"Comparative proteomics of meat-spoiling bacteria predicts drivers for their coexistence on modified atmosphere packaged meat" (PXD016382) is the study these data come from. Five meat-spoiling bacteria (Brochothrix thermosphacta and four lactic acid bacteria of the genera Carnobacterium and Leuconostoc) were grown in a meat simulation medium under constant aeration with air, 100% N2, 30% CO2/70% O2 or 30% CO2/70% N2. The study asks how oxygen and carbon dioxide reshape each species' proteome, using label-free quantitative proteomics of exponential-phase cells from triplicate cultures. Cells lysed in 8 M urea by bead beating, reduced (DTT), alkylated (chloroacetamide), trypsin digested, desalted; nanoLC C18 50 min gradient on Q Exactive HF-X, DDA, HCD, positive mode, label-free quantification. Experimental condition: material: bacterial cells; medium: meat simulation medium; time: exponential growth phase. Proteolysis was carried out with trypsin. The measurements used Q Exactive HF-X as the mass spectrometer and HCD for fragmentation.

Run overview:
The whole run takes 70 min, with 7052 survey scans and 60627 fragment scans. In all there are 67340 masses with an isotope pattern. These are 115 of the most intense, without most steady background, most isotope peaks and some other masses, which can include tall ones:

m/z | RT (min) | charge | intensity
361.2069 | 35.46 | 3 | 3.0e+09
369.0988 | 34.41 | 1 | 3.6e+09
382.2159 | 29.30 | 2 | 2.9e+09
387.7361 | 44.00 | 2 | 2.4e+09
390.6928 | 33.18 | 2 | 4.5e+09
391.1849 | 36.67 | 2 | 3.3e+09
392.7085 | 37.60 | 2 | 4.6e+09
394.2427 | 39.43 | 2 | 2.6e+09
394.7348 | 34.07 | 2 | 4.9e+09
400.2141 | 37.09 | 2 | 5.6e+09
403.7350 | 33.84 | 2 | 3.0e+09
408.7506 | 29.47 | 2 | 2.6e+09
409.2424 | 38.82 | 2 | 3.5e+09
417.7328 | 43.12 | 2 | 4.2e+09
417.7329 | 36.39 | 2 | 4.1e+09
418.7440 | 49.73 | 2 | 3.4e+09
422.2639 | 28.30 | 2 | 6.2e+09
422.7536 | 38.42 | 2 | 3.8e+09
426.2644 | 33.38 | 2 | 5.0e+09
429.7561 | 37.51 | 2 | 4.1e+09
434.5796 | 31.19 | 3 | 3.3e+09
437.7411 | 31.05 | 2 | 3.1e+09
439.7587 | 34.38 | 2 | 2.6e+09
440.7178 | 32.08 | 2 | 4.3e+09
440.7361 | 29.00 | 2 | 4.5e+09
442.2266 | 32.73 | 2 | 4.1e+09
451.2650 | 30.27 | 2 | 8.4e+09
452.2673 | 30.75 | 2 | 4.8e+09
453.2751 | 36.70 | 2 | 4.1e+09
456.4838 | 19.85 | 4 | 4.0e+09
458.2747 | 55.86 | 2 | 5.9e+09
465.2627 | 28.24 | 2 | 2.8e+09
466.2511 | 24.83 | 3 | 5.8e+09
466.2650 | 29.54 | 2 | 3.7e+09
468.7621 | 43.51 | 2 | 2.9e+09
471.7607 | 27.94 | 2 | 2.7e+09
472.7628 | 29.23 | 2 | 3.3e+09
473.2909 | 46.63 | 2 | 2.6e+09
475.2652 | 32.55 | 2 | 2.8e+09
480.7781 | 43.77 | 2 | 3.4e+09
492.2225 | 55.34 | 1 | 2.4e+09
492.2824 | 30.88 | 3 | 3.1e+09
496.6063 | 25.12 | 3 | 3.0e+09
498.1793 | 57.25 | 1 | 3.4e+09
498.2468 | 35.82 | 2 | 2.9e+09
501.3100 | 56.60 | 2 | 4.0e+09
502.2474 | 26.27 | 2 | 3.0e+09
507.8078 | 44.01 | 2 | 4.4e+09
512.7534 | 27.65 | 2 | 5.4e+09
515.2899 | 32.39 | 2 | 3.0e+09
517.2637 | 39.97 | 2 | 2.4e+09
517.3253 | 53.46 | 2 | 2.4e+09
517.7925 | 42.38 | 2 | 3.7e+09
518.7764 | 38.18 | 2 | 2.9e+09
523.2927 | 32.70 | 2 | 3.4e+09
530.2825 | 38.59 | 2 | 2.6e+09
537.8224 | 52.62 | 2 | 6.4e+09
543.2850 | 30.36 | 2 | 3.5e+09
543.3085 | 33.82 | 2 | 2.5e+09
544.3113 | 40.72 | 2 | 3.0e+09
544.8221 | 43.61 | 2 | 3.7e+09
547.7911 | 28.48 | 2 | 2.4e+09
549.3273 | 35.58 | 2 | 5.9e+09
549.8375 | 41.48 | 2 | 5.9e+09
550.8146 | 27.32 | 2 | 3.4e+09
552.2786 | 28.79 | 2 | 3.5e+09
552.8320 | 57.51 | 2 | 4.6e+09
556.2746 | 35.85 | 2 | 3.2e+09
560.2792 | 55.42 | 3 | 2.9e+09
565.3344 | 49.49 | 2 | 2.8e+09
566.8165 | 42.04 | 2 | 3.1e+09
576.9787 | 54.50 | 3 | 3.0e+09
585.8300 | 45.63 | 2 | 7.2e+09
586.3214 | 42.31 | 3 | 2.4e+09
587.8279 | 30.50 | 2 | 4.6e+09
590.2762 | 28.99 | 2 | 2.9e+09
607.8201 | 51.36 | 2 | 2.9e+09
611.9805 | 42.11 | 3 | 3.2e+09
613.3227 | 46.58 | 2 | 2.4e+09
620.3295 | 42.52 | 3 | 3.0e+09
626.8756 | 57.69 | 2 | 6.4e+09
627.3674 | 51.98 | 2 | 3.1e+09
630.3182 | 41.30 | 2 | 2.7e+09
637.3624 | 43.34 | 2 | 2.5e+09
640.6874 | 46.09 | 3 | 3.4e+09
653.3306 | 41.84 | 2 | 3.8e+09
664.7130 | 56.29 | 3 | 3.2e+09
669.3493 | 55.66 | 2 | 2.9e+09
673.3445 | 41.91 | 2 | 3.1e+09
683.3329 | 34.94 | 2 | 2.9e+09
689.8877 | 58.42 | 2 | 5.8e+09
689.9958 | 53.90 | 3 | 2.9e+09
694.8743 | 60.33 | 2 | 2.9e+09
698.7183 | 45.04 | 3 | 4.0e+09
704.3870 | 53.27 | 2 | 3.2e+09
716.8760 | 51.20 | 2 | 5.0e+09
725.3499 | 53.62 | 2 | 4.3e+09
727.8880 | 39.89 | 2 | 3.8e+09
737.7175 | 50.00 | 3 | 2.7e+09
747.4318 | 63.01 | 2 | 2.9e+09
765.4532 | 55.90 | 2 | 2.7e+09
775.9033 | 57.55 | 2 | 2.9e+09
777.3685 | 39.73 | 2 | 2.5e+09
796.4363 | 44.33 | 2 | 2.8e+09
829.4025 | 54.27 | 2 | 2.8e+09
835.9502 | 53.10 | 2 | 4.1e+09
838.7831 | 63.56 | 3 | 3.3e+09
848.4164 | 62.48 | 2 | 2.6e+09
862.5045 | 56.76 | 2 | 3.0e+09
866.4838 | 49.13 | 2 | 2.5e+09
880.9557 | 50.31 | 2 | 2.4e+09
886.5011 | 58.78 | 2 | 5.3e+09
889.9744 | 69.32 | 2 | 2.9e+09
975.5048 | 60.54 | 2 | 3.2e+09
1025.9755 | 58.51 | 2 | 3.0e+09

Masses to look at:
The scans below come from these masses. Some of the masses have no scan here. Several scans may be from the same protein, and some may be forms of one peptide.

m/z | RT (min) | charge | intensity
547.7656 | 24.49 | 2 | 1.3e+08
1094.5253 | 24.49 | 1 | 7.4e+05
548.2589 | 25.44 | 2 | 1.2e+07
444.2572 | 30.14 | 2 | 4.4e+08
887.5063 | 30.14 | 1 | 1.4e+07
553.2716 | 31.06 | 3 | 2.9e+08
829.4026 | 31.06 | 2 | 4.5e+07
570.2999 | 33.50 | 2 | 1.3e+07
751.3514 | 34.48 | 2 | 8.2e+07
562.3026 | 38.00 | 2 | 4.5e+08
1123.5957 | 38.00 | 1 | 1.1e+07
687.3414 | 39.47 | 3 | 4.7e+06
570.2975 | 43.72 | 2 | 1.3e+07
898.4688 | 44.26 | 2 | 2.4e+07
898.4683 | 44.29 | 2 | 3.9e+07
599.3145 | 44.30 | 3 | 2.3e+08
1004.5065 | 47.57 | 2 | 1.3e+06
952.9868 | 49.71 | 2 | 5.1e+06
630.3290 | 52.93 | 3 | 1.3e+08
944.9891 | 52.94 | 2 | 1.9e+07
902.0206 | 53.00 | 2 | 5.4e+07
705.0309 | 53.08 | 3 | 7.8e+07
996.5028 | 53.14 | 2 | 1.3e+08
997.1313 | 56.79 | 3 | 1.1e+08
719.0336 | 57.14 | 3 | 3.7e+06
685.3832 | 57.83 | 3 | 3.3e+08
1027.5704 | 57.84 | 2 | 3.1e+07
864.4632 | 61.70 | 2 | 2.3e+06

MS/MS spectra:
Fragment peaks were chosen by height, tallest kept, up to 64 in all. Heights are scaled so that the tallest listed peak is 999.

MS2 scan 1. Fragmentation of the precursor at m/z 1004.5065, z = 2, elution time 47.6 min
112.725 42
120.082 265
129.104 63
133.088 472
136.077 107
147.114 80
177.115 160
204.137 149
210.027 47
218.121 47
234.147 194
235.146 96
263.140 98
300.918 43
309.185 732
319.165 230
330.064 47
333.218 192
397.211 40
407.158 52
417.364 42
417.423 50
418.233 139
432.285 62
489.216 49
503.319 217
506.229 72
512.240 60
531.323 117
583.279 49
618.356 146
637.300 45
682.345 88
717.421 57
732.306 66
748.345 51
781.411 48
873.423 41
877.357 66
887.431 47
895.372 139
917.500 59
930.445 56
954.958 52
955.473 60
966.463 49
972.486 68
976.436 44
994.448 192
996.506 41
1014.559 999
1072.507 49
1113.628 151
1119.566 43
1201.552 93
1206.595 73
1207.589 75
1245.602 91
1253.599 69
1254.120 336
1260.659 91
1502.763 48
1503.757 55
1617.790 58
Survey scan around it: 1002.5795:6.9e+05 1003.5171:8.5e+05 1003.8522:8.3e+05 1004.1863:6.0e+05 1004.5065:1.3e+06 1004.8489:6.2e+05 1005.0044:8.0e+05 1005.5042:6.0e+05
Candidate sequences:
- VYGADGGQM[+15.9949]VPEAVDAVVSK: 0.99
Assignments: 129.10 (y1-H2O) | 136.08 (imm Y) | 147.11 (y1) | 234.15 (y2) | 235.15 (a2) | 263.14 (b2) | 333.22 (y3) | 397.21 (internal VPEA) | 407.16 (internal YGAD) | 432.29 (y4) | 503.32 (y5) | 506.23 (b5) | 512.24 (internal PEAVD) | 583.28 (internal PEAVDA) | 618.36 (y6) | 717.42 (y7) | 748.35 (b8) | 873.42 (y18 2+) | 877.36 (b9-H2O) | 895.37 (b9) | 917.50 (y9) | 930.45 (b10-CH4SO) | 954.96 (y19 2+) | 976.44 (b10-H2O) | 994.45 (b10) | 1014.56 (y10) | 1113.63 (y11) | 1260.66 (y12) | 1502.76 (y15) | 1503.76 (y15 M+1) | 1617.79 (y16)

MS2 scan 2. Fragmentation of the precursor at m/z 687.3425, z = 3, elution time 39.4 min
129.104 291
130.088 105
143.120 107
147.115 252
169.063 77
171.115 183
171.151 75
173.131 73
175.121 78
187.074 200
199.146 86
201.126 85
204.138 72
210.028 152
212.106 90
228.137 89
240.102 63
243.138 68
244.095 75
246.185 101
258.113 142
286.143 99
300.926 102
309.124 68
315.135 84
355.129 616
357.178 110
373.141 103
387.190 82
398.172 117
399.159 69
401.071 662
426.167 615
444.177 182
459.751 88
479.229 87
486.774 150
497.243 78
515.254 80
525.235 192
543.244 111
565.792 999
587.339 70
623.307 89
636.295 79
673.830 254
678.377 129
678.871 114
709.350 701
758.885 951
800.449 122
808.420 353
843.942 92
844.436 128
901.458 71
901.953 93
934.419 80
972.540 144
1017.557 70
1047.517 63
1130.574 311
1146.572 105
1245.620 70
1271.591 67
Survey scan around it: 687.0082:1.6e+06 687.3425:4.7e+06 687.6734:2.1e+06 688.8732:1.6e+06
Candidate sequences:
- EGADAVVATDPDADRMGAAVK with an M+1 precursor: 0.99
Assignments: 129.10 (y1-H2O) | 130.09 (y1-NH3) | 143.12 (internal AV-CO) | 147.12 (y1) | 169.06 (b2-H2O) | 171.12 (internal AV) | 171.15 (internal VV-CO) | 187.07 (b2) | 199.15 (internal VV) | 240.10 (b3-H2O) | 244.10 (internal GAD) | 246.19 (y2) | 258.11 (b3) | 286.14 (internal DAV) | 315.14 (internal GADA) | 355.13 (b4-H2O) | 373.14 (b4) | 387.19 (internal VATD) | 399.16 (internal DPDA) | 426.17 (b5-H2O) | 444.18 (b5) | 459.75 (y9 2+) | 515.25 (a6) | 525.24 (b6-H2O) | 543.24 (b6) | 565.79 (y11 2+) | 623.31 (y12 2+) | 673.83 (y13 2+) | 709.35 (y14 2+) | 758.89 (y15 2+) | 808.42 (y16 2+) | 843.94 (y17 2+) | 844.44 (y17 2+ M+1) | 901.46 (y18 2+) | 901.95 (y18 2+ M+1) | 1130.57 (y11)

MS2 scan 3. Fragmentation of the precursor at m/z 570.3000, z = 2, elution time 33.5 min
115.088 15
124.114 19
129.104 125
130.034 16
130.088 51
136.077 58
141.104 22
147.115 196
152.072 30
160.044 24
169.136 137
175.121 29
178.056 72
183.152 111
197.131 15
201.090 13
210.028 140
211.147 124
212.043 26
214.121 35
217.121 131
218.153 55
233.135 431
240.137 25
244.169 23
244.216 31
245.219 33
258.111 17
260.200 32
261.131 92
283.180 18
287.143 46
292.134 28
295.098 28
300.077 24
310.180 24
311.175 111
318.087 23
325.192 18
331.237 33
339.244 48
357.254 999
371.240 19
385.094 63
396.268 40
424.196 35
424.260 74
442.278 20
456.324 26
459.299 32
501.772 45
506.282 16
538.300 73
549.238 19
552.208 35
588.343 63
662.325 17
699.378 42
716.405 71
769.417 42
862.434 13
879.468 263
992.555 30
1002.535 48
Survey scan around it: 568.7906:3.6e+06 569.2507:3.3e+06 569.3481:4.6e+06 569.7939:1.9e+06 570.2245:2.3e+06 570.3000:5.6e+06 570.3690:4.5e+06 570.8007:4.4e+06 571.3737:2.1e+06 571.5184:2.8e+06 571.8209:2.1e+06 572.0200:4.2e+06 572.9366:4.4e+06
Candidate sequences:
- M[+15.9949]IYQEQLAK: 0.99
Assignments: 129.10 (y1-H2O) | 130.09 (y1-NH3) | 136.08 (imm Y) | 147.12 (y1) | 197.13 (b2-CH4SO) | 218.15 (y2) | 233.14 (a2) | 261.13 (b2) | 331.24 (y3) | 424.20 (b3) | 459.30 (y4) | 538.30 (precursor-CH4SO 2+) | 549.24 (internal YQEQ) | 588.34 (y5) | 699.38 (y6-NH3) | 716.41 (y6) | 862.43 (y7-NH3) | 879.47 (y7) | 992.56 (y8)

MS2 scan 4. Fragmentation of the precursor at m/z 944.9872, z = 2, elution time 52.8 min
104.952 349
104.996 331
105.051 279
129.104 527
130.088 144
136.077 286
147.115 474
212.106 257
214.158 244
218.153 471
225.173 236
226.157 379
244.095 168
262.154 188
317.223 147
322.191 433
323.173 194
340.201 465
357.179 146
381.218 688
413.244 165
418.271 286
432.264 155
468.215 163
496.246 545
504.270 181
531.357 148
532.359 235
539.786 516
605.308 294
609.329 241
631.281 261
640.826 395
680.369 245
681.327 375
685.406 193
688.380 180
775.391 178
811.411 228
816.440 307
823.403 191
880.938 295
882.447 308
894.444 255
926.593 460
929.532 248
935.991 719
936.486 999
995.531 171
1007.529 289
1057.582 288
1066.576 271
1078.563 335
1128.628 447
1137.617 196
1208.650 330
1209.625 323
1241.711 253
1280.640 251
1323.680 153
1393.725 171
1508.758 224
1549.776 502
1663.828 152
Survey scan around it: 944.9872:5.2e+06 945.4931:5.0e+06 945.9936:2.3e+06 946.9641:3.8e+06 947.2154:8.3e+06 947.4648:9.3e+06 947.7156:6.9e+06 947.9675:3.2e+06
Candidate sequences:
- KPNPEDAAALAMAIDYAK: 0.99
Assignments: 129.10 (y1-H2O) | 130.09 (y1-NH3) | 136.08 (imm Y) | 147.12 (y1) | 212.11 (internal PN) | 218.15 (y2) | 226.16 (b2) | 322.19 (b3-H2O) | 323.17 (b3-NH3) | 340.20 (b3) | 381.22 (y3) | 496.25 (y4) | 504.27 (b10 2+) | 539.79 (b11 2+) | 605.31 (b12 2+) | 609.33 (y5) | 640.83 (b13 2+) | 680.37 (y6) | 681.33 (b6) | 775.39 (y15 2+) | 811.41 (y7) | 823.40 (b8) | 880.94 (y17 2+) | 882.45 (y8) | 894.44 (b9) | 935.99 (precursor-H2O 2+) | 936.49 (precursor-H2O 2+ M+1) | 995.53 (y9) | 1007.53 (b10) | 1066.58 (y10) | 1078.56 (b11) | 1137.62 (y11) | 1208.65 (y12) | 1280.64 (b13) | 1323.68 (y13) | 1393.73 (b14) | 1508.76 (b15) | 1549.78 (y15) | 1663.83 (y16)
Probably co-isolated: QIDQYLAQLQQQGISR, 2+, precursor 945.01. Ions: 262.15 (y2) | 357.18 (b3) | 432.26 (y4) | 688.38 (y6) | 816.44 (y7) | 929.53 (y8) | 1057.58 (y9) | 1128.63 (y10) | 1241.71 (y11)

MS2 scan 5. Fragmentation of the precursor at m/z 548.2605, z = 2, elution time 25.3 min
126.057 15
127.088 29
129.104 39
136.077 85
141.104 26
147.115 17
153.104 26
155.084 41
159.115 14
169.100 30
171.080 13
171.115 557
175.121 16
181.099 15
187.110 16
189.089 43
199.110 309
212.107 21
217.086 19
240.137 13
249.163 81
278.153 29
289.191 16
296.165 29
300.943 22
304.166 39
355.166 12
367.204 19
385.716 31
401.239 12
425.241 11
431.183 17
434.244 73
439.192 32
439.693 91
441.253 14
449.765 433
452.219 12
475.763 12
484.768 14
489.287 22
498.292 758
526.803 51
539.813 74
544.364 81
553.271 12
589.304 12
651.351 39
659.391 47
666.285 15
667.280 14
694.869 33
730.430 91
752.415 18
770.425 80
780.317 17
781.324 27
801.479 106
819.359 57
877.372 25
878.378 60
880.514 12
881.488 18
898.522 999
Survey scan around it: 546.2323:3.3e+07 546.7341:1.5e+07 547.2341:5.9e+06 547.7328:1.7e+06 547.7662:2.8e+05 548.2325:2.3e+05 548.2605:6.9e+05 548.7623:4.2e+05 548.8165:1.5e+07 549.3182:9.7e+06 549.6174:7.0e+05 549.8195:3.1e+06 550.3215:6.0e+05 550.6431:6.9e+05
Candidate sequences: unassigned

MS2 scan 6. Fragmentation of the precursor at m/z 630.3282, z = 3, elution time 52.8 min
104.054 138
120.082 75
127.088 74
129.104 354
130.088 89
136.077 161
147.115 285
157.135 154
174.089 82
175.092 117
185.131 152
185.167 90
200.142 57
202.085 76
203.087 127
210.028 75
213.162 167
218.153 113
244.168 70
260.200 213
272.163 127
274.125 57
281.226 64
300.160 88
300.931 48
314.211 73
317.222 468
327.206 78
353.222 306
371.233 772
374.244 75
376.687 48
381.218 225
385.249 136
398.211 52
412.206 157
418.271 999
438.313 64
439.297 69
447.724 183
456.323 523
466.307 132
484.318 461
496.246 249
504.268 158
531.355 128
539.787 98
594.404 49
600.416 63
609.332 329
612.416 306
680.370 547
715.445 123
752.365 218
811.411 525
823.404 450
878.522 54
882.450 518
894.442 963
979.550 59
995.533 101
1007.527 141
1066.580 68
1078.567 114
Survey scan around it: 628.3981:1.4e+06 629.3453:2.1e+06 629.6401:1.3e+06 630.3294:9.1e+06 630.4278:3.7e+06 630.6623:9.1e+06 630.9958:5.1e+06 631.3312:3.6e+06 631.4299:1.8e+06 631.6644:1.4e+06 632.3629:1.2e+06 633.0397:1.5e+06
The same neutral mass as scan 4, at another charge and at about the same time. Recurring here: scan 4's y3, y4, y5, y6, y7, y8, y9 and y10.
Candidate sequences:
- KPNPEDAAALAMAIDYAK: 0.99
Assignments: 104.05 (imm M) | 129.10 (y1-H2O) | 130.09 (y1-NH3) | 136.08 (imm Y) | 147.12 (y1) | 157.14 (internal AL-CO) | 175.09 (internal AM-CO) | 185.13 (internal AL) | 200.14 (y2-H2O) | 203.09 (internal AM) | 218.15 (y2) | 274.13 (internal AMA) | 300.16 (internal AID) | 327.21 (internal AAAL) | 376.69 (b7 2+) | 381.22 (y3) | 412.21 (b8 2+) | 447.72 (b9 2+) | 496.25 (y4) | 504.27 (b10 2+) | 539.79 (b11 2+) | 609.33 (y5) | 680.37 (y6) | 752.37 (b7) | 811.41 (y7) | 823.40 (b8) | 882.45 (y8) | 894.44 (b9) | 995.53 (y9) | 1007.53 (b10) | 1066.58 (y10) | 1078.57 (b11)

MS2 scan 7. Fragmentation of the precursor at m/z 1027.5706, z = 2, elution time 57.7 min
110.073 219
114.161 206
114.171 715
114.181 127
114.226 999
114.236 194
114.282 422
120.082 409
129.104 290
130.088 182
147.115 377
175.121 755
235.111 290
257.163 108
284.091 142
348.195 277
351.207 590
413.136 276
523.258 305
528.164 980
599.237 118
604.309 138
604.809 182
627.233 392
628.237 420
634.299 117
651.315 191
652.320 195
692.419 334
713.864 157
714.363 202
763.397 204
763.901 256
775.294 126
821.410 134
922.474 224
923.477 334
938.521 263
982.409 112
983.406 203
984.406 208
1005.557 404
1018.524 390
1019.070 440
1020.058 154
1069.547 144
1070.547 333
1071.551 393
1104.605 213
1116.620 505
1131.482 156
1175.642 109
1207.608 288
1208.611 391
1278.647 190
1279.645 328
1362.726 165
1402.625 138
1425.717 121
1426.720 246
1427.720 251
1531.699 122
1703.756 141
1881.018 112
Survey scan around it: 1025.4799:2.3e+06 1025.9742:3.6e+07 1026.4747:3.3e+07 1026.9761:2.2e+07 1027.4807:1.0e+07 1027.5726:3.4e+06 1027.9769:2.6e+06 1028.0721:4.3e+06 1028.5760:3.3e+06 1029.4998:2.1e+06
Candidate sequences:
- AYLFSSLRPTPELSFAVR: 0.90
Assignments: 120.08 (imm F) | 175.12 (y1) | 235.11 (b2) | 257.16 (y2-NH3) | 348.20 (b3) | 692.42 (y6) | 938.52 (b8) | 1116.62 (y10) | 1362.73 (b12)

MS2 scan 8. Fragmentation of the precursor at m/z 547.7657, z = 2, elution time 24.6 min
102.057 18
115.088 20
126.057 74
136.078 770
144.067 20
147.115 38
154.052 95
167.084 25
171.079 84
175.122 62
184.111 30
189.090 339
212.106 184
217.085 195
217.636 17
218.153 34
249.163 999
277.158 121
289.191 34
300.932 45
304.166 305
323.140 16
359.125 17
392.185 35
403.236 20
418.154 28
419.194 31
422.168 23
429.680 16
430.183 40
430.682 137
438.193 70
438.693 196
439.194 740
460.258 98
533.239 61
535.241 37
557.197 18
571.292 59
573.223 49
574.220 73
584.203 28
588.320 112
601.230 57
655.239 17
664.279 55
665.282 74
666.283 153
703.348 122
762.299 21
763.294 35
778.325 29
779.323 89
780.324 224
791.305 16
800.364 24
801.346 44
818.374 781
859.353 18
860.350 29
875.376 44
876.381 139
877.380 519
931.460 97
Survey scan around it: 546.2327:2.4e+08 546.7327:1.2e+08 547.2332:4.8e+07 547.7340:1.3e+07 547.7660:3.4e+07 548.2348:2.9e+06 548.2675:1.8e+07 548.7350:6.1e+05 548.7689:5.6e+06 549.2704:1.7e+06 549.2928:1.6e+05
Candidate sequences:
- YIDDQGNAAK: 0.99
Assignments: 136.08 (imm Y) | 147.12 (y1) | 218.15 (y2) | 249.16 (a2) | 277.16 (b2) | 289.19 (y3) | 359.13 (internal DDQ) | 392.19 (b3) | 403.24 (y4) | 460.26 (y5) | 571.29 (y6-NH3) | 588.32 (y6) | 703.35 (y7) | 800.36 (y8-H2O) | 801.35 (y8-NH3) | 818.37 (y8) | 860.35 (b8-NH3) | 877.38 (b8) | 931.46 (y9)
Probably co-isolated: SEPNMNDER, 2+, precursor 546.23. Ions: 175.12 (y1) | 217.09 (b2) | 304.17 (y2) | 419.19 (y3) | 533.24 (y4) | 664.28 (y5) | 778.33 (y6) | 875.38 (y7)

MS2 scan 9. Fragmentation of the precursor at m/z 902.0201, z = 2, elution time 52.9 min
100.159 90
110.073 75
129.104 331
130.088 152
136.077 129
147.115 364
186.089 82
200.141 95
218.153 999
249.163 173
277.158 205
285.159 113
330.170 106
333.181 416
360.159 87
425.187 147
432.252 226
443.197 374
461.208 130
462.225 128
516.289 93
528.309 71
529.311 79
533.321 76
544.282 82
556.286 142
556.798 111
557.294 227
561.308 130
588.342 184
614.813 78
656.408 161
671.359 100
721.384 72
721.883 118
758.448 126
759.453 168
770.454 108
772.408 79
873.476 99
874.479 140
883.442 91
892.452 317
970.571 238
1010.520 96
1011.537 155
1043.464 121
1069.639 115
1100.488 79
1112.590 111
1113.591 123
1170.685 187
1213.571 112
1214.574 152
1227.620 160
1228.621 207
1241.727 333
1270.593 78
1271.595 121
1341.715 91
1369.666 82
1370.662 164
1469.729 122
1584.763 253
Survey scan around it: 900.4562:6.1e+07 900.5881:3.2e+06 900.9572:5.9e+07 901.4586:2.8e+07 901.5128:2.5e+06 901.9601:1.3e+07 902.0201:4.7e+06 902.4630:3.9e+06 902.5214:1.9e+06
Candidate sequences:
- YLANVATVTVNPELVAK with an M+1 precursor: 0.99
Assignments: 129.10 (y1-H2O) | 130.09 (y1-NH3) | 136.08 (imm Y) | 147.12 (y1) | 200.14 (y2-H2O) | 218.15 (y2) | 249.16 (a2) | 277.16 (b2) | 285.16 (internal ANV) | 544.28 (b5-NH3) | 561.31 (b5) | 656.41 (y6) | 770.45 (y7) | 970.57 (y9) | 1069.64 (y10) | 1170.69 (y11) | 1241.73 (y12)

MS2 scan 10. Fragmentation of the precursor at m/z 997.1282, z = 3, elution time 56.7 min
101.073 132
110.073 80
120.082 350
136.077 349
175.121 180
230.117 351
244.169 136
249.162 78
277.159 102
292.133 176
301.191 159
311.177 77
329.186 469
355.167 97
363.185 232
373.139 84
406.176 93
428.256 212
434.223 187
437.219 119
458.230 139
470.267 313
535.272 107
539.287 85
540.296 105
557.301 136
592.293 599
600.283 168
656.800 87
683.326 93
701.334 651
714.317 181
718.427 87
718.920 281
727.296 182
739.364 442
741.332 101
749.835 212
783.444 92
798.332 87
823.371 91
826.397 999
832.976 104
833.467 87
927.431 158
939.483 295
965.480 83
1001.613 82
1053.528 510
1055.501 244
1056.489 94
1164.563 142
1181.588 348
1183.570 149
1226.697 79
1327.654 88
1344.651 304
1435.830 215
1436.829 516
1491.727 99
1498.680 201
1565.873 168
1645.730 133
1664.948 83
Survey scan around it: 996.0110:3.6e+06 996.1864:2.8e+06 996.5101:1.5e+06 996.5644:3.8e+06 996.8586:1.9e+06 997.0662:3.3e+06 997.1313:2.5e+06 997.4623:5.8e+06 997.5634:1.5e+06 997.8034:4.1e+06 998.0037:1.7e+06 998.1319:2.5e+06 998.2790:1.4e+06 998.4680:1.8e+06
Candidate sequences:
- DLAHYTPEQQEDAFYQNLSFGTAGMR: 0.99
Assignments: 101.07 (imm Q) | 110.07 (imm H) | 120.08 (imm F) | 136.08 (imm Y) | 175.12 (y1) | 230.12 (internal GTA) | 292.13 (internal YQ) | 355.17 (internal PEQ) | 363.19 (y3) | 373.14 (internal QED) | 406.18 (internal YQN) | 434.22 (y4) | 437.22 (b4) | 535.27 (y5) | 592.29 (y6) | 600.28 (b5) | 656.80 (b11 2+) | 683.33 (b6-H2O) | 701.33 (b6) | 714.32 (b12 2+) | 727.30 (internal PEQQED) | 739.36 (y7) | 749.84 (b13 2+) | 823.37 (b14 2+) | 826.40 (y8) | 927.43 (b8) | 939.48 (y9) | 1053.53 (y10) | 1164.56 (y11-NH3) | 1181.59 (y11) | 1344.65 (y12) | 1491.73 (y13) | 1645.73 (b14)

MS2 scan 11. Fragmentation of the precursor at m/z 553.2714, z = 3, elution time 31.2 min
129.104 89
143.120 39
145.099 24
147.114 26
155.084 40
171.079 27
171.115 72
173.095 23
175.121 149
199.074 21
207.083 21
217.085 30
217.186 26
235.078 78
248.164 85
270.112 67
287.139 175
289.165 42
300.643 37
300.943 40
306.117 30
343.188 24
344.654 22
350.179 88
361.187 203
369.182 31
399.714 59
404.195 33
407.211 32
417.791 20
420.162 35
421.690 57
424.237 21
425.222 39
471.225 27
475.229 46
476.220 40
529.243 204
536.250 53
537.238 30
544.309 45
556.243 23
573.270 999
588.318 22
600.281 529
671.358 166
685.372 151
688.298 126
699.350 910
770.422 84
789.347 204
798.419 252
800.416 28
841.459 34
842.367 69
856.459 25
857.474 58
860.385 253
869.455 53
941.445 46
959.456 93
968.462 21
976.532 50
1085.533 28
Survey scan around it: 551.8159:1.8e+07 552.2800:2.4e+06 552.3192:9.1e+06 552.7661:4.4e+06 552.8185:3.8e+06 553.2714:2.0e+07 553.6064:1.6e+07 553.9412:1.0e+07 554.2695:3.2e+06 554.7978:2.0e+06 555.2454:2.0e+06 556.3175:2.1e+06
Candidate sequences:
- REGADAVVATDPDADR: 0.99
Assignments: 143.12 (internal AV-CO) | 145.10 (internal AT-CO) | 155.08 (internal AT-H2O) | 171.12 (internal AV) | 173.10 (internal AT) | 175.12 (y1) | 199.07 (internal TD-H2O) | 217.09 (internal TD) | 287.14 (y5 2+) | 300.64 (b6 2+) | 344.65 (y6 2+) | 350.18 (b7 2+) | 361.19 (y3) | 399.71 (b8 2+) | 421.69 (y8-H2O 2+) | 471.23 (y9-H2O 2+) | 476.22 (y4) | 529.24 (b5) | 556.24 (y5-NH3) | 573.27 (y5) | 600.28 (b6) | 671.36 (a7) | 688.30 (y6) | 699.35 (b7) | 770.42 (a8) | 789.35 (y7) | 798.42 (b8) | 841.46 (a9) | 842.37 (y8-H2O) | 860.39 (y8) | 869.46 (b9) | 941.45 (y9-H2O) | 959.46 (y9) | 1085.53 (b11)

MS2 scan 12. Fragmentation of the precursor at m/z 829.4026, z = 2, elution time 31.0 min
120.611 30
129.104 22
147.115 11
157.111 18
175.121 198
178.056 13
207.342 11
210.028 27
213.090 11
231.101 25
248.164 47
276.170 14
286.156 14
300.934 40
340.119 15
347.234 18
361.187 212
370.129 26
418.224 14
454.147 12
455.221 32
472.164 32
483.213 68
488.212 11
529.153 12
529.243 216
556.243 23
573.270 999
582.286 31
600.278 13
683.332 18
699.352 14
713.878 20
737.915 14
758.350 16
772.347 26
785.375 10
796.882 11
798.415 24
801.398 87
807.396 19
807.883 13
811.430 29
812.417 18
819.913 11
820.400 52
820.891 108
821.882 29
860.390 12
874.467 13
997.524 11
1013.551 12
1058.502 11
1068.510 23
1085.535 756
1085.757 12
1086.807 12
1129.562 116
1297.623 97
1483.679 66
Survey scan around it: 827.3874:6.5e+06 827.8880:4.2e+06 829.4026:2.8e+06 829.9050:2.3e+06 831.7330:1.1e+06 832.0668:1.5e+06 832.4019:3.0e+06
The same neutral mass as scan 11, in a different charge state and at about the same time. Recurring here: that scan's b6, b7, b8, b11, y1, y3, y5 and y8.
Candidate sequences:
- REGADAVVATDPDADR: 0.99
Assignments: 157.11 (y1-H2O) | 175.12 (y1) | 213.09 (internal DP) | 286.16 (b2) | 361.19 (y3) | 529.24 (b5) | 556.24 (y5-NH3) | 573.27 (y5) | 600.28 (b6) | 699.35 (b7) | 798.42 (b8) | 820.40 (precursor-H2O 2+) | 820.89 (precursor-NH3 2+) | 860.39 (y8) | 1068.51 (b11-NH3) | 1085.54 (b11) | 1129.56 (y11) | 1297.62 (b13) | 1483.68 (b15)

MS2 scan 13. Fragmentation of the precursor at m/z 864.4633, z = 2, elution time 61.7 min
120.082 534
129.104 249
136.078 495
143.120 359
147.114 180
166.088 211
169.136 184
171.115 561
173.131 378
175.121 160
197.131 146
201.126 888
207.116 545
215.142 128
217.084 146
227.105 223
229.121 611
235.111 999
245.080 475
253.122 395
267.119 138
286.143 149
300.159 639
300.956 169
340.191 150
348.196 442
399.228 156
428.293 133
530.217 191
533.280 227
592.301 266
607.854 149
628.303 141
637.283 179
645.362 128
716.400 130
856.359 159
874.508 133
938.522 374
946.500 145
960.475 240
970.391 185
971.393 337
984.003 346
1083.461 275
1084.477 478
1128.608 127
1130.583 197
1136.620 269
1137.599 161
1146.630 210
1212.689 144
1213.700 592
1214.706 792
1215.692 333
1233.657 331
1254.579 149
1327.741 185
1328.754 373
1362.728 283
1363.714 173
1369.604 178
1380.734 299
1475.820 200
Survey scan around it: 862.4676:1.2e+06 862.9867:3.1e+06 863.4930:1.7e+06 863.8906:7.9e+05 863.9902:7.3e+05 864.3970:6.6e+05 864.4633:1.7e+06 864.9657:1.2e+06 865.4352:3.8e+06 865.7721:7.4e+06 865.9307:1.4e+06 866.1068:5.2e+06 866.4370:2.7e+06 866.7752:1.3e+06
Relative to scan 7, the neutral mass is about 326.21 Da lighter. Recurring here: scan 7's b2, b3, b8 and b12.
Candidate sequences:
- AYLFSSLRPTPELSF: 0.99
Assignments: 120.08 (imm F) | 136.08 (imm Y) | 166.09 (y1) | 207.12 (a2) | 235.11 (b2) | 253.12 (y2) | 340.19 (internal PEL) | 348.20 (b3) | 592.30 (y5) | 938.52 (b8) | 1128.61 (y10-H2O) | 1136.62 (b10) | 1146.63 (y10) | 1362.73 (b12) | 1363.71 (y12-NH3) | 1380.73 (y12) | 1475.82 (b13)

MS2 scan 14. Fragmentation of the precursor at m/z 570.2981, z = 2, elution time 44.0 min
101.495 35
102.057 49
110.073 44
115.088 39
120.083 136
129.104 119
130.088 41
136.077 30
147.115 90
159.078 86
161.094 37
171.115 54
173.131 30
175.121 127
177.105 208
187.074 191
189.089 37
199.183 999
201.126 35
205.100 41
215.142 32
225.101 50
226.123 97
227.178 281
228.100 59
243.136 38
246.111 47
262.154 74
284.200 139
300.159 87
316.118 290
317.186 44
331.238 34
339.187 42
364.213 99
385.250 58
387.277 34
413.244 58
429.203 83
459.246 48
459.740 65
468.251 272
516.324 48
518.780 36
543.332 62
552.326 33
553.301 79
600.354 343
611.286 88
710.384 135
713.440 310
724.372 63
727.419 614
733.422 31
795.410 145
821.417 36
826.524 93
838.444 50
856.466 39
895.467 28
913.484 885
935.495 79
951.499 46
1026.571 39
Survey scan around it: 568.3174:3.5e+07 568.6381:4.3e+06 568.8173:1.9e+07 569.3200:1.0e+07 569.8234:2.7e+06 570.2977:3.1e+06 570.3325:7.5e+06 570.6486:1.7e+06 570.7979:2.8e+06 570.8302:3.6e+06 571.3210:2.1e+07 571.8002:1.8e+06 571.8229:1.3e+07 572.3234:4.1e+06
Candidate sequences:
- TSGVAISFDSR: 0.90
- GFPQTYDLAK: 0.05
More than one peptide fits the precursor and some of the fragments.
Assignments for the first candidate: 120.08 (imm F) | 161.09 (a2) | 175.12 (y1) | 189.09 (b2) | 228.10 (b3-H2O) | 246.11 (b3) | 262.15 (y2) | 611.29 (y5) | 724.37 (y6) | 795.41 (y7) | 951.50 (y9)
Probably co-isolated: LIGEPNEVLR, 2+, precursor 570.33. Ions: 227.18 (b2) | 284.20 (b3) | 387.28 (y3) | 413.24 (b4) | 516.32 (y4) | 727.42 (y6) | 856.47 (y7) | 913.48 (y8) | 1026.57 (y9)

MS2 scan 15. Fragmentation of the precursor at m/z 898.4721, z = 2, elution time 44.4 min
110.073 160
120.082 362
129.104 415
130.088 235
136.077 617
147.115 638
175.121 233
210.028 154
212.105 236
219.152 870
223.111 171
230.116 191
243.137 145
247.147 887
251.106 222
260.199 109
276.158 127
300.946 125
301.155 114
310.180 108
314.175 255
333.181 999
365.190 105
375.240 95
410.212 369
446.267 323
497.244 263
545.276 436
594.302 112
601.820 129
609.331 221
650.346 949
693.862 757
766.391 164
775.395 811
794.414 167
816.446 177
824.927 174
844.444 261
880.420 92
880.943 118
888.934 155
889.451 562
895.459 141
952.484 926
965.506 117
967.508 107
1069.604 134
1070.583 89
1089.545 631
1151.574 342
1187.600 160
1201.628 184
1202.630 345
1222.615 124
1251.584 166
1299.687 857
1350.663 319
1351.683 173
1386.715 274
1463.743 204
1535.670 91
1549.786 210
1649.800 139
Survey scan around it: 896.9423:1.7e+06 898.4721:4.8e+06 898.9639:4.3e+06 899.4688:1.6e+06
Candidate sequences:
- FVYSPLHGTGQYIGEK: 0.90
Assignments: 110.07 (imm H) | 120.08 (imm F) | 129.10 (y1-H2O) | 130.09 (y1-NH3) | 136.08 (imm Y) | 147.12 (y1) | 219.15 (a2) | 223.11 (internal YS-CO) | 247.15 (b2) | 251.11 (internal YS) | 276.16 (y2) | 333.18 (y3) | 410.21 (b3) | 446.27 (y4) | 497.24 (b4) | 545.28 (y10 2+) | 594.30 (b5) | 601.82 (y11 2+) | 609.33 (y5) | 650.35 (y12 2+) | 693.86 (y13 2+) | 766.39 (y14-H2O 2+) | 775.40 (y14 2+) | 794.41 (y7) | 816.45 (a7) | 824.93 (y15 2+) | 844.44 (b7) | 889.45 (precursor-H2O 2+) | 895.46 (y8) | 952.48 (y9) | 1089.55 (y10) | 1187.60 (b11) | 1202.63 (y11) | 1299.69 (y12) | 1350.66 (b12) | 1386.72 (y13) | 1463.74 (b13) | 1549.79 (y14)

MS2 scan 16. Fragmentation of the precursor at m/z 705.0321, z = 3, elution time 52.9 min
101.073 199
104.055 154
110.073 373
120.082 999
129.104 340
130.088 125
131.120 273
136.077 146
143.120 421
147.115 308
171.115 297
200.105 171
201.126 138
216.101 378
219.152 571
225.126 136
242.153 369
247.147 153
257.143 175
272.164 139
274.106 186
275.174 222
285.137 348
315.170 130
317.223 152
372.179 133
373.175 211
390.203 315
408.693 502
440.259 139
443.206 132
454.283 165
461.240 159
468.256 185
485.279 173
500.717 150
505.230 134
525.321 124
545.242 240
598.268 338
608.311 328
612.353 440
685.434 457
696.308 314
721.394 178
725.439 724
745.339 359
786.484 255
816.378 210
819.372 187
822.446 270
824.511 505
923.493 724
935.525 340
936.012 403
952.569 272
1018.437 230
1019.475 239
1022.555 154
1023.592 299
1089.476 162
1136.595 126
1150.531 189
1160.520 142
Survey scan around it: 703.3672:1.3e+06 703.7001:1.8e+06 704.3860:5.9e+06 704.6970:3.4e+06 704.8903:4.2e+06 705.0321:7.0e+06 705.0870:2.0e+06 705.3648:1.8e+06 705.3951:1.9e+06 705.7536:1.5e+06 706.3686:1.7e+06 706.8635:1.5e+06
Candidate sequences:
- HFSPEFASDAAQVLSAHGIK with an M+1 precursor: 0.99
Assignments: 101.07 (imm Q) | 110.07 (imm H) | 120.08 (imm F) | 129.10 (y1-H2O) | 130.09 (y1-NH3) | 143.12 (internal GI-CO) | 147.12 (y1) | 171.12 (internal GI) | 200.11 (internal AQ) | 201.13 (internal LS) | 257.14 (a2) | 272.16 (internal LSA) | 274.11 (internal ASD) | 285.14 (b2) | 317.22 (y3) | 373.18 (b6 2+) | 408.69 (b7 2+) | 443.21 (b8-H2O 2+) | 454.28 (y4) | 500.72 (b9-H2O 2+) | 525.32 (y5) | 545.24 (b10 2+) | 598.27 (b5) | 612.35 (y6) | 725.44 (y7) | 745.34 (b6) | 816.38 (b7) | 824.51 (y8) | 952.57 (y9) | 1018.44 (b9) | 1089.48 (b10) | 1160.52 (b11)

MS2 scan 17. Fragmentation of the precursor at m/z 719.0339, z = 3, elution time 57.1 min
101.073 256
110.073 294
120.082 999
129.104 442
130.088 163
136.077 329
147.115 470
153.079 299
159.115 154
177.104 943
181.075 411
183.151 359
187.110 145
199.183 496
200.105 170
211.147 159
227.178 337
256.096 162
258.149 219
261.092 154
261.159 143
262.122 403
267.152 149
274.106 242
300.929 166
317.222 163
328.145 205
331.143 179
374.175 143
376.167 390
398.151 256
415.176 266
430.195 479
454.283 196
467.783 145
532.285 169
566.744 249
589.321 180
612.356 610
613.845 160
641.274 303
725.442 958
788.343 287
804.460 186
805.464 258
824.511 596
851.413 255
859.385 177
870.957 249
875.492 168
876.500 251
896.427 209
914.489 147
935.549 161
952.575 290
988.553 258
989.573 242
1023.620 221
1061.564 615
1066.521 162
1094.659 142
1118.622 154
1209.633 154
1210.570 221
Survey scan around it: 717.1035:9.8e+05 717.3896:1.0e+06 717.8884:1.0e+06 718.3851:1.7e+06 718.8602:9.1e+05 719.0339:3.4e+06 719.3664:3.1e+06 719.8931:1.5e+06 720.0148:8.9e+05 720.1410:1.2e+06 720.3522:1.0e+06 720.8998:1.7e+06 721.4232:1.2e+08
Candidate sequences:
- [+43.0058]-HFSPEFASDAAQVLSAHGIK: 0.85
- another sequence or form: 0.15
Assignments: 101.07 (imm Q) | 110.07 (imm H) | 120.08 (imm F) | 129.10 (y1-H2O) | 130.09 (y1-NH3) | 147.12 (y1) | 153.08 (a1) | 159.12 (y3 2+) | 181.08 (b1) | 200.11 (internal AQ) | 256.10 (internal ASD-H2O) | 274.11 (internal ASD) | 317.22 (y3) | 328.15 (b2) | 374.18 (internal PEF) | 415.18 (b3) | 430.20 (b7 2+) | 454.28 (y4) | 467.78 (y9-H2O 2+) | 566.74 (b10 2+) | 612.36 (y6) | 641.27 (b5) | 725.44 (y7) | 788.34 (b6) | 824.51 (y8) | 851.41 (b16 2+) | 859.39 (b7) | 870.96 (y17 2+) | 914.49 (y18 2+) | 935.55 (y9-NH3) | 952.58 (y9) | 1023.62 (y10) | 1094.66 (y11)

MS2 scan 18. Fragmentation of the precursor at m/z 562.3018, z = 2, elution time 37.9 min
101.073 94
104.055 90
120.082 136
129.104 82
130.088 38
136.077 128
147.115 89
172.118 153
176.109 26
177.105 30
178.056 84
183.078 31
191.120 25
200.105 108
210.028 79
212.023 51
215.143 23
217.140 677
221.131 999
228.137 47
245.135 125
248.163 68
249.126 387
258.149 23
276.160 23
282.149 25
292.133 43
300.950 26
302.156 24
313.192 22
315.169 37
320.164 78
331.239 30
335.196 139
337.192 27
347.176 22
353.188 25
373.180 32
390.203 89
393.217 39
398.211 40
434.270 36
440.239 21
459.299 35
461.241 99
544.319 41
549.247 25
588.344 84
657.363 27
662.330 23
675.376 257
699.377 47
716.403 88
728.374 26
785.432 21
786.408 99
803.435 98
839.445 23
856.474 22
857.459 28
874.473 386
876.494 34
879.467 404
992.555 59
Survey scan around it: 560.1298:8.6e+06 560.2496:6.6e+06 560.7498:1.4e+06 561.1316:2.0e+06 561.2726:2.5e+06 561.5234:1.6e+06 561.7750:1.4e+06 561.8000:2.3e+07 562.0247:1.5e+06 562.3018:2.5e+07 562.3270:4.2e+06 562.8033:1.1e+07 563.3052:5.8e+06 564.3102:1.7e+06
Relative to scan 3, this peptide measures about 16.00 Da lighter. Shared peaks include scan 3's y1, y3, y4, y5, y6, y7 and y8. Moved by the same mass: that scan's b2 to 245.14.
Candidate sequences:
- MIYQEQLAK: 0.99
Assignments: 101.07 (imm Q) | 104.06 (imm M) | 129.10 (y1-H2O) | 130.09 (y1-NH3) | 136.08 (imm Y) | 147.12 (y1) | 217.14 (a2) | 245.14 (b2) | 313.19 (internal QLA) | 331.24 (y3) | 440.24 (y7 2+) | 459.30 (y4) | 588.34 (y5) | 699.38 (y6-NH3) | 716.40 (y6) | 879.47 (y7) | 992.56 (y8)
Probably co-isolated: TFAQLTANEK, 2+, precursor 561.79. Ions: 249.13 (b2) | 276.16 (y2) | 320.16 (b3) | 390.20 (y3) | 461.24 (y4) | 675.38 (y6) | 803.44 (y7) | 874.47 (y8)

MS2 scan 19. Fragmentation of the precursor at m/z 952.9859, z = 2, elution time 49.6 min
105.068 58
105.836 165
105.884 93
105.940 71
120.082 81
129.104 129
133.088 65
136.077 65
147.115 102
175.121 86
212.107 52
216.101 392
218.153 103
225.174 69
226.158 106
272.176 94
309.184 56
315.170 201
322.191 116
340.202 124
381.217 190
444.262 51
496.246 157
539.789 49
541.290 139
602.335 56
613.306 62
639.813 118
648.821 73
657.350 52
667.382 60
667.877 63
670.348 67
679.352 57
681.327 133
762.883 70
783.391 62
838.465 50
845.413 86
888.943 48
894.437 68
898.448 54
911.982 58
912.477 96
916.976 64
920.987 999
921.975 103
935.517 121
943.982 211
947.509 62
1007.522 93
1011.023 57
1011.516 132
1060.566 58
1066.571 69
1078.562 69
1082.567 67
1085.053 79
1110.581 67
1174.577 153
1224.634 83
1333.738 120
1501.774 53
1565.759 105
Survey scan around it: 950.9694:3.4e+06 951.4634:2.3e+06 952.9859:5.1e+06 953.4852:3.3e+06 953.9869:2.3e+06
Relative to scan 6, the neutral mass is about 15.99 Da heavier. Recurring here: that scan's b9, b10, b11, b11 2+, y1, y2, y3 and y4. Moved by the same mass: scan 6's y8 to 898.45, y9 to 1011.52, y10 to 1082.57.
Candidate sequences:
- KPNPEDAAALAM[+15.9949]AIDYAK: 0.99
Assignments: 129.10 (y1-H2O) | 136.08 (imm Y) | 147.12 (y1) | 218.15 (y2) | 226.16 (b2) | 322.19 (b3-H2O) | 340.20 (b3) | 381.22 (y3) | 496.25 (y4) | 539.79 (b11 2+) | 613.31 (b12 2+) | 639.81 (b13-H2O 2+) | 648.82 (b13 2+) | 670.35 (y13 2+) | 681.33 (b6) | 762.88 (b15 2+) | 783.39 (y15 2+) | 888.94 (y17 2+) | 894.44 (b9) | 898.45 (y8) | 920.99 (precursor-CH4SO 2+) | 943.98 (precursor-H2O 2+) | 1007.52 (b10) | 1011.52 (y9) | 1060.57 (b11-H2O) | 1078.56 (b11) | 1082.57 (y10) | 1224.63 (y12) | 1501.77 (y15-CH4SO) | 1565.76 (y15)

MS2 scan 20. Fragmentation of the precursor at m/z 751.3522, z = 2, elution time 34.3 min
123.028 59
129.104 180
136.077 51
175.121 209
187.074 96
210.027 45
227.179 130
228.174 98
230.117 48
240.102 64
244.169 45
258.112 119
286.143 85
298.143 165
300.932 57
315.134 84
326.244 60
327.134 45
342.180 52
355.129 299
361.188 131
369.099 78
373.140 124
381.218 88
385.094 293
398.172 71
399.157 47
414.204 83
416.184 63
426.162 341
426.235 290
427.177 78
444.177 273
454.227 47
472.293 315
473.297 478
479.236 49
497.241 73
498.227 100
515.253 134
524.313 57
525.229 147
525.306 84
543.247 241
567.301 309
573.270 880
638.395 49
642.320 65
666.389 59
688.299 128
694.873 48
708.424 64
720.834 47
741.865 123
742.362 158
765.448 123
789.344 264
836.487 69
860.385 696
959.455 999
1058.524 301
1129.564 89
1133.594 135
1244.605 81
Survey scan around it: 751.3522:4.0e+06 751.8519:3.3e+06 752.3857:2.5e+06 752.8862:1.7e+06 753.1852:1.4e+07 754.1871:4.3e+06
Compared with scan 12, this peptide measures about 156.10 Da lighter. Shared peaks include scan 12's y1, y3, y5, y8 and y11. Shifted by that mass: that scan's b5 to 373.14 (b4 here), b6 to 444.18 (b5 here), b7 to 543.25 (b6 here), b8 to 642.32 (b7 here).
Candidate sequences:
- EGADAVVATDPDADR: 0.99
Assignments: 175.12 (y1) | 187.07 (b2) | 230.12 (a3) | 240.10 (b3-H2O) | 258.11 (b3) | 286.14 (internal DAV) | 315.13 (internal GADA) | 355.13 (b4-H2O) | 361.19 (y3) | 373.14 (b4) | 399.16 (internal DPDA) | 416.18 (a5) | 444.18 (b5) | 515.25 (a6) | 543.25 (b6) | 573.27 (y5) | 642.32 (b7) | 688.30 (y6) | 789.34 (y7) | 860.39 (y8) | 959.46 (y9) | 1058.52 (y10) | 1129.56 (y11)

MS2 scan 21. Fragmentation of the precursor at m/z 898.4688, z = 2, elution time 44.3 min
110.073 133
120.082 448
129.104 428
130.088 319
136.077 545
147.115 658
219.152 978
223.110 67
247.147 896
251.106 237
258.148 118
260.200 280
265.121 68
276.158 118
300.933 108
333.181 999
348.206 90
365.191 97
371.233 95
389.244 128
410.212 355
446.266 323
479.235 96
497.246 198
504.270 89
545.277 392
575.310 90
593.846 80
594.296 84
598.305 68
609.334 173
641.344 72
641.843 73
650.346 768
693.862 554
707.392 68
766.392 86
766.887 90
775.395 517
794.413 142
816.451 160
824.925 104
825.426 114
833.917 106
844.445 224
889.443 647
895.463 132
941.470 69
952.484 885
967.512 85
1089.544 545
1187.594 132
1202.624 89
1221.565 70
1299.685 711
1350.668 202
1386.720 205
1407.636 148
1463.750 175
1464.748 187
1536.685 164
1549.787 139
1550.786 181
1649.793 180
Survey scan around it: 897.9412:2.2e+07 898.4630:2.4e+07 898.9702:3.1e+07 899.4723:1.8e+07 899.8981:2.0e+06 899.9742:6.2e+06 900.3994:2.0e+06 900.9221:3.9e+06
Same precursor as scan 15 and at about the same time. The peaks in common include that scan's y11, y12, y12 2+, y13, y13 2+, y14, y14 2+ and y15 2+.
Candidate sequences:
- FVYSPLHGTGQYIGEK: 0.99
Assignments: 110.07 (imm H) | 120.08 (imm F) | 129.10 (y1-H2O) | 130.09 (y1-NH3) | 136.08 (imm Y) | 147.12 (y1) | 219.15 (a2) | 223.11 (internal YS-CO) | 247.15 (b2) | 251.11 (internal YS) | 258.15 (y2-H2O) | 276.16 (y2) | 333.18 (y3) | 348.21 (internal PLH) | 410.21 (b3) | 446.27 (y4) | 479.24 (b4-H2O) | 497.25 (b4) | 545.28 (y10 2+) | 594.30 (b5) | 609.33 (y5) | 641.34 (y12-H2O 2+) | 641.84 (y12-H2O 2+ M+1) | 650.35 (y12 2+) | 693.86 (y13 2+) | 766.39 (y14-H2O 2+) | 766.89 (y14-NH3 2+) | 775.40 (y14 2+) | 794.41 (y7) | 816.45 (a7) | 824.93 (y15 2+) | 825.43 (y15 2+ M+1) | 844.45 (b7) | 895.46 (y8) | 952.48 (y9) | 1089.54 (y10) | 1187.59 (b11) | 1202.62 (y11) | 1299.69 (y12) | 1350.67 (b12) | 1386.72 (y13) | 1463.75 (b13) | 1464.75 (b13 M+1) | 1549.79 (y14) | 1550.79 (y14 M+1)

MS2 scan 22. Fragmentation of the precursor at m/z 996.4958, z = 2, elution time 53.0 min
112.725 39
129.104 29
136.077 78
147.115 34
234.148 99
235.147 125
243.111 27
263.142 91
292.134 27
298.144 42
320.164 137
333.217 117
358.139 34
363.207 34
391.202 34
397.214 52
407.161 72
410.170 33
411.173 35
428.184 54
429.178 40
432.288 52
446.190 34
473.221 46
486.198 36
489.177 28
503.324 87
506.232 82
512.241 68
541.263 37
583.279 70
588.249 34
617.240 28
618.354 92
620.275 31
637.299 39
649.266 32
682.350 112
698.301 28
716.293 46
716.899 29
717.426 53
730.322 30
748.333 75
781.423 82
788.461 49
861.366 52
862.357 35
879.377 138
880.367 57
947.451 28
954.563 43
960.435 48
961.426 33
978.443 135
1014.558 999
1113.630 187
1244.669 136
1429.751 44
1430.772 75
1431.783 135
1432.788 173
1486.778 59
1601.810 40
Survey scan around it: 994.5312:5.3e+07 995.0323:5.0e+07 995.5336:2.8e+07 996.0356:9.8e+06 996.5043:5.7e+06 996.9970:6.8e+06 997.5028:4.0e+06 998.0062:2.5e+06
Against scan 1, this peptide measures about 16.02 Da lighter. Shared peaks include scan 1's y2, y3, y4, y5, y6, y7, y10 and y11. Moved by the same mass: scan 1's b10 to 978.44.
Candidate sequences:
- VYGADGGQMVPEAVDAVVSK: 0.90
Assignments: 129.10 (y1-H2O) | 136.08 (imm Y) | 147.12 (y1) | 234.15 (y2) | 235.15 (a2) | 243.11 (internal GGQ) | 263.14 (b2) | 292.13 (internal YGA) | 298.14 (internal PEA) | 320.16 (b3) | 333.22 (y3) | 358.14 (internal DGGQ) | 363.21 (a4) | 391.20 (b4) | 397.21 (internal VPEA) | 407.16 (internal YGAD) | 432.29 (y4) | 503.32 (y5) | 506.23 (b5) | 512.24 (internal PEAVD) | 583.28 (internal PEAVDA) | 618.35 (y6) | 620.28 (b7) | 717.43 (y7) | 730.32 (b8-H2O) | 748.33 (b8) | 788.46 (y8) | 861.37 (b9-H2O) | 862.36 (b9-NH3) | 879.38 (b9) | 960.44 (b10-H2O) | 961.43 (b10-NH3) | 978.44 (b10) | 1014.56 (y10) | 1113.63 (y11) | 1244.67 (y12) | 1429.75 (y14) | 1486.78 (y15) | 1601.81 (y16)

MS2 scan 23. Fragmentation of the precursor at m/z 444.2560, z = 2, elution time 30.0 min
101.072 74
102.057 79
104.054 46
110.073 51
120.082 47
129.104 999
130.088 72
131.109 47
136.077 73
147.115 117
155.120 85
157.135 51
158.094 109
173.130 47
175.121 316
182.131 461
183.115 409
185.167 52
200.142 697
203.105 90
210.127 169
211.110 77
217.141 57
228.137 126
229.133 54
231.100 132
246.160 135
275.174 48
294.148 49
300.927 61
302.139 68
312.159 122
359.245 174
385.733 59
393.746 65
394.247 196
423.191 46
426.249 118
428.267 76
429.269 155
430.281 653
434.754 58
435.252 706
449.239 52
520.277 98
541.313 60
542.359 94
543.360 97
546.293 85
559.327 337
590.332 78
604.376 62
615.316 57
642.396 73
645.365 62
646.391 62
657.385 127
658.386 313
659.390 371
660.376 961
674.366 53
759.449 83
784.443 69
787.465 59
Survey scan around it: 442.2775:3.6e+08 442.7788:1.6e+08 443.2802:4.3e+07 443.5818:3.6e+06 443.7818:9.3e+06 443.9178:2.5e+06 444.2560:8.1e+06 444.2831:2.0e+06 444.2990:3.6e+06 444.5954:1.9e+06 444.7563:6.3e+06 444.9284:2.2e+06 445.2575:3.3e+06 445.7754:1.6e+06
Candidate sequences:
- QVTEALAR: 0.99
Assignments: 101.07 (a1) | 102.06 (imm E) | 158.09 (y1-NH3) | 175.12 (y1) | 200.14 (a2) | 203.11 (internal TE-CO) | 210.13 (b2-H2O) | 211.11 (b2-NH3) | 228.14 (b2) | 229.13 (y2-NH3) | 231.10 (internal TE) | 246.16 (y2) | 302.14 (internal TEA) | 312.16 (b3-NH3) | 359.25 (y3) | 430.28 (y4) | 435.25 (precursor-H2O 2+) | 541.31 (y5-H2O) | 559.33 (y5) | 660.38 (y6) | 759.45 (y7)

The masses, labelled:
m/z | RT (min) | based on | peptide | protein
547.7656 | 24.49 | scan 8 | YIDDQGNAAK | Phosphoglucomutase (A0ABP2B375)
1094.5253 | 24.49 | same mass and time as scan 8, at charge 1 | YIDDQGNAAK | Phosphoglucomutase (A0ABP2B375)
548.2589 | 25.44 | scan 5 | not assigned | -
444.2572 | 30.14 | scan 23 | QVTEALAR | Phosphoglucomutase (A0ABP2B375)
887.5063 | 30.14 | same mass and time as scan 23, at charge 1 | QVTEALAR | Phosphoglucomutase (A0ABP2B375)
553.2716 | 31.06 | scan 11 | REGADAVVATDPDADR | Phosphoglucomutase (A0ABP2B375)
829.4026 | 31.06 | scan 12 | REGADAVVATDPDADR | Phosphoglucomutase (A0ABP2B375)
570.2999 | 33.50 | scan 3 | M[+15.9949]IYQEQLAK | Phosphoglucomutase (A0ABP2B375)
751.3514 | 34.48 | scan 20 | EGADAVVATDPDADR | Phosphoglucomutase (A0ABP2B375)
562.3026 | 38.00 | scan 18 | MIYQEQLAK | Phosphoglucomutase (A0ABP2B375)
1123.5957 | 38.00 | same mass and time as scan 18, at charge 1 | MIYQEQLAK | Phosphoglucomutase (A0ABP2B375)
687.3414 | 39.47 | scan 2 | EGADAVVATDPDADRMGAAVK with an M+1 precursor | Phosphoglucomutase (A0ABP2B375)
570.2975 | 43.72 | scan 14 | TSGVAISFDSR | Phosphoglucomutase (A0ABP2B375)
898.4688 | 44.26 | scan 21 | FVYSPLHGTGQYIGEK | Phosphoglucomutase (A0ABP2B375)
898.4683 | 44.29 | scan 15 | FVYSPLHGTGQYIGEK | Phosphoglucomutase (A0ABP2B375)
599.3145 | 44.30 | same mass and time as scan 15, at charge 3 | FVYSPLHGTGQYIGEK | Phosphoglucomutase (A0ABP2B375)
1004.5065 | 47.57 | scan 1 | VYGADGGQM[+15.9949]VPEAVDAVVSK | Phosphoglucomutase (A0ABP2B375)
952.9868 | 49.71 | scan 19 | KPNPEDAAALAM[+15.9949]AIDYAK | Phosphoglucomutase (A0ABP2B375)
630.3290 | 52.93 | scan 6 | KPNPEDAAALAMAIDYAK | Phosphoglucomutase (A0ABP2B375)
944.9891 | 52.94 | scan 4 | KPNPEDAAALAMAIDYAK | Phosphoglucomutase (A0ABP2B375)
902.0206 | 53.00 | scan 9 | YLANVATVTVNPELVAK with an M+1 precursor | Phosphoglucomutase (A0ABP2B375)
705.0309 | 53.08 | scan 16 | HFSPEFASDAAQVLSAHGIK with an M+1 precursor | Phosphoglucomutase (A0ABP2B375)
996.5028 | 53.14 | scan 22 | VYGADGGQMVPEAVDAVVSK | Phosphoglucomutase (A0ABP2B375)
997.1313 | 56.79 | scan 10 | DLAHYTPEQQEDAFYQNLSFGTAGMR | Phosphoglucomutase (A0ABP2B375)
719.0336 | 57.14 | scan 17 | [+43.0058]-HFSPEFASDAAQVLSAHGIK | Phosphoglucomutase (A0ABP2B375)
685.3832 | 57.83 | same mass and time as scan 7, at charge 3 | AYLFSSLRPTPELSFAVR | Phosphoglucomutase (A0ABP2B375)
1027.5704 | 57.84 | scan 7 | AYLFSSLRPTPELSFAVR | Phosphoglucomutase (A0ABP2B375)
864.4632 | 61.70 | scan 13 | AYLFSSLRPTPELSF | Phosphoglucomutase (A0ABP2B375)

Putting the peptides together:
- Scans 1, 2, 3, 4, 6, 7, 8, 9, 10, 11, 12, 13, 14, 15, 16, 17, 18, 19, 20, 21, 22 and 23: 15 peptides of Phosphoglucomutase (C122C_0454, A0ABP2B375). These scans cover residues 1-9, 22-47, 64-130, 154-173, 203-219, 226-241 and 269-308 of its 566 residues.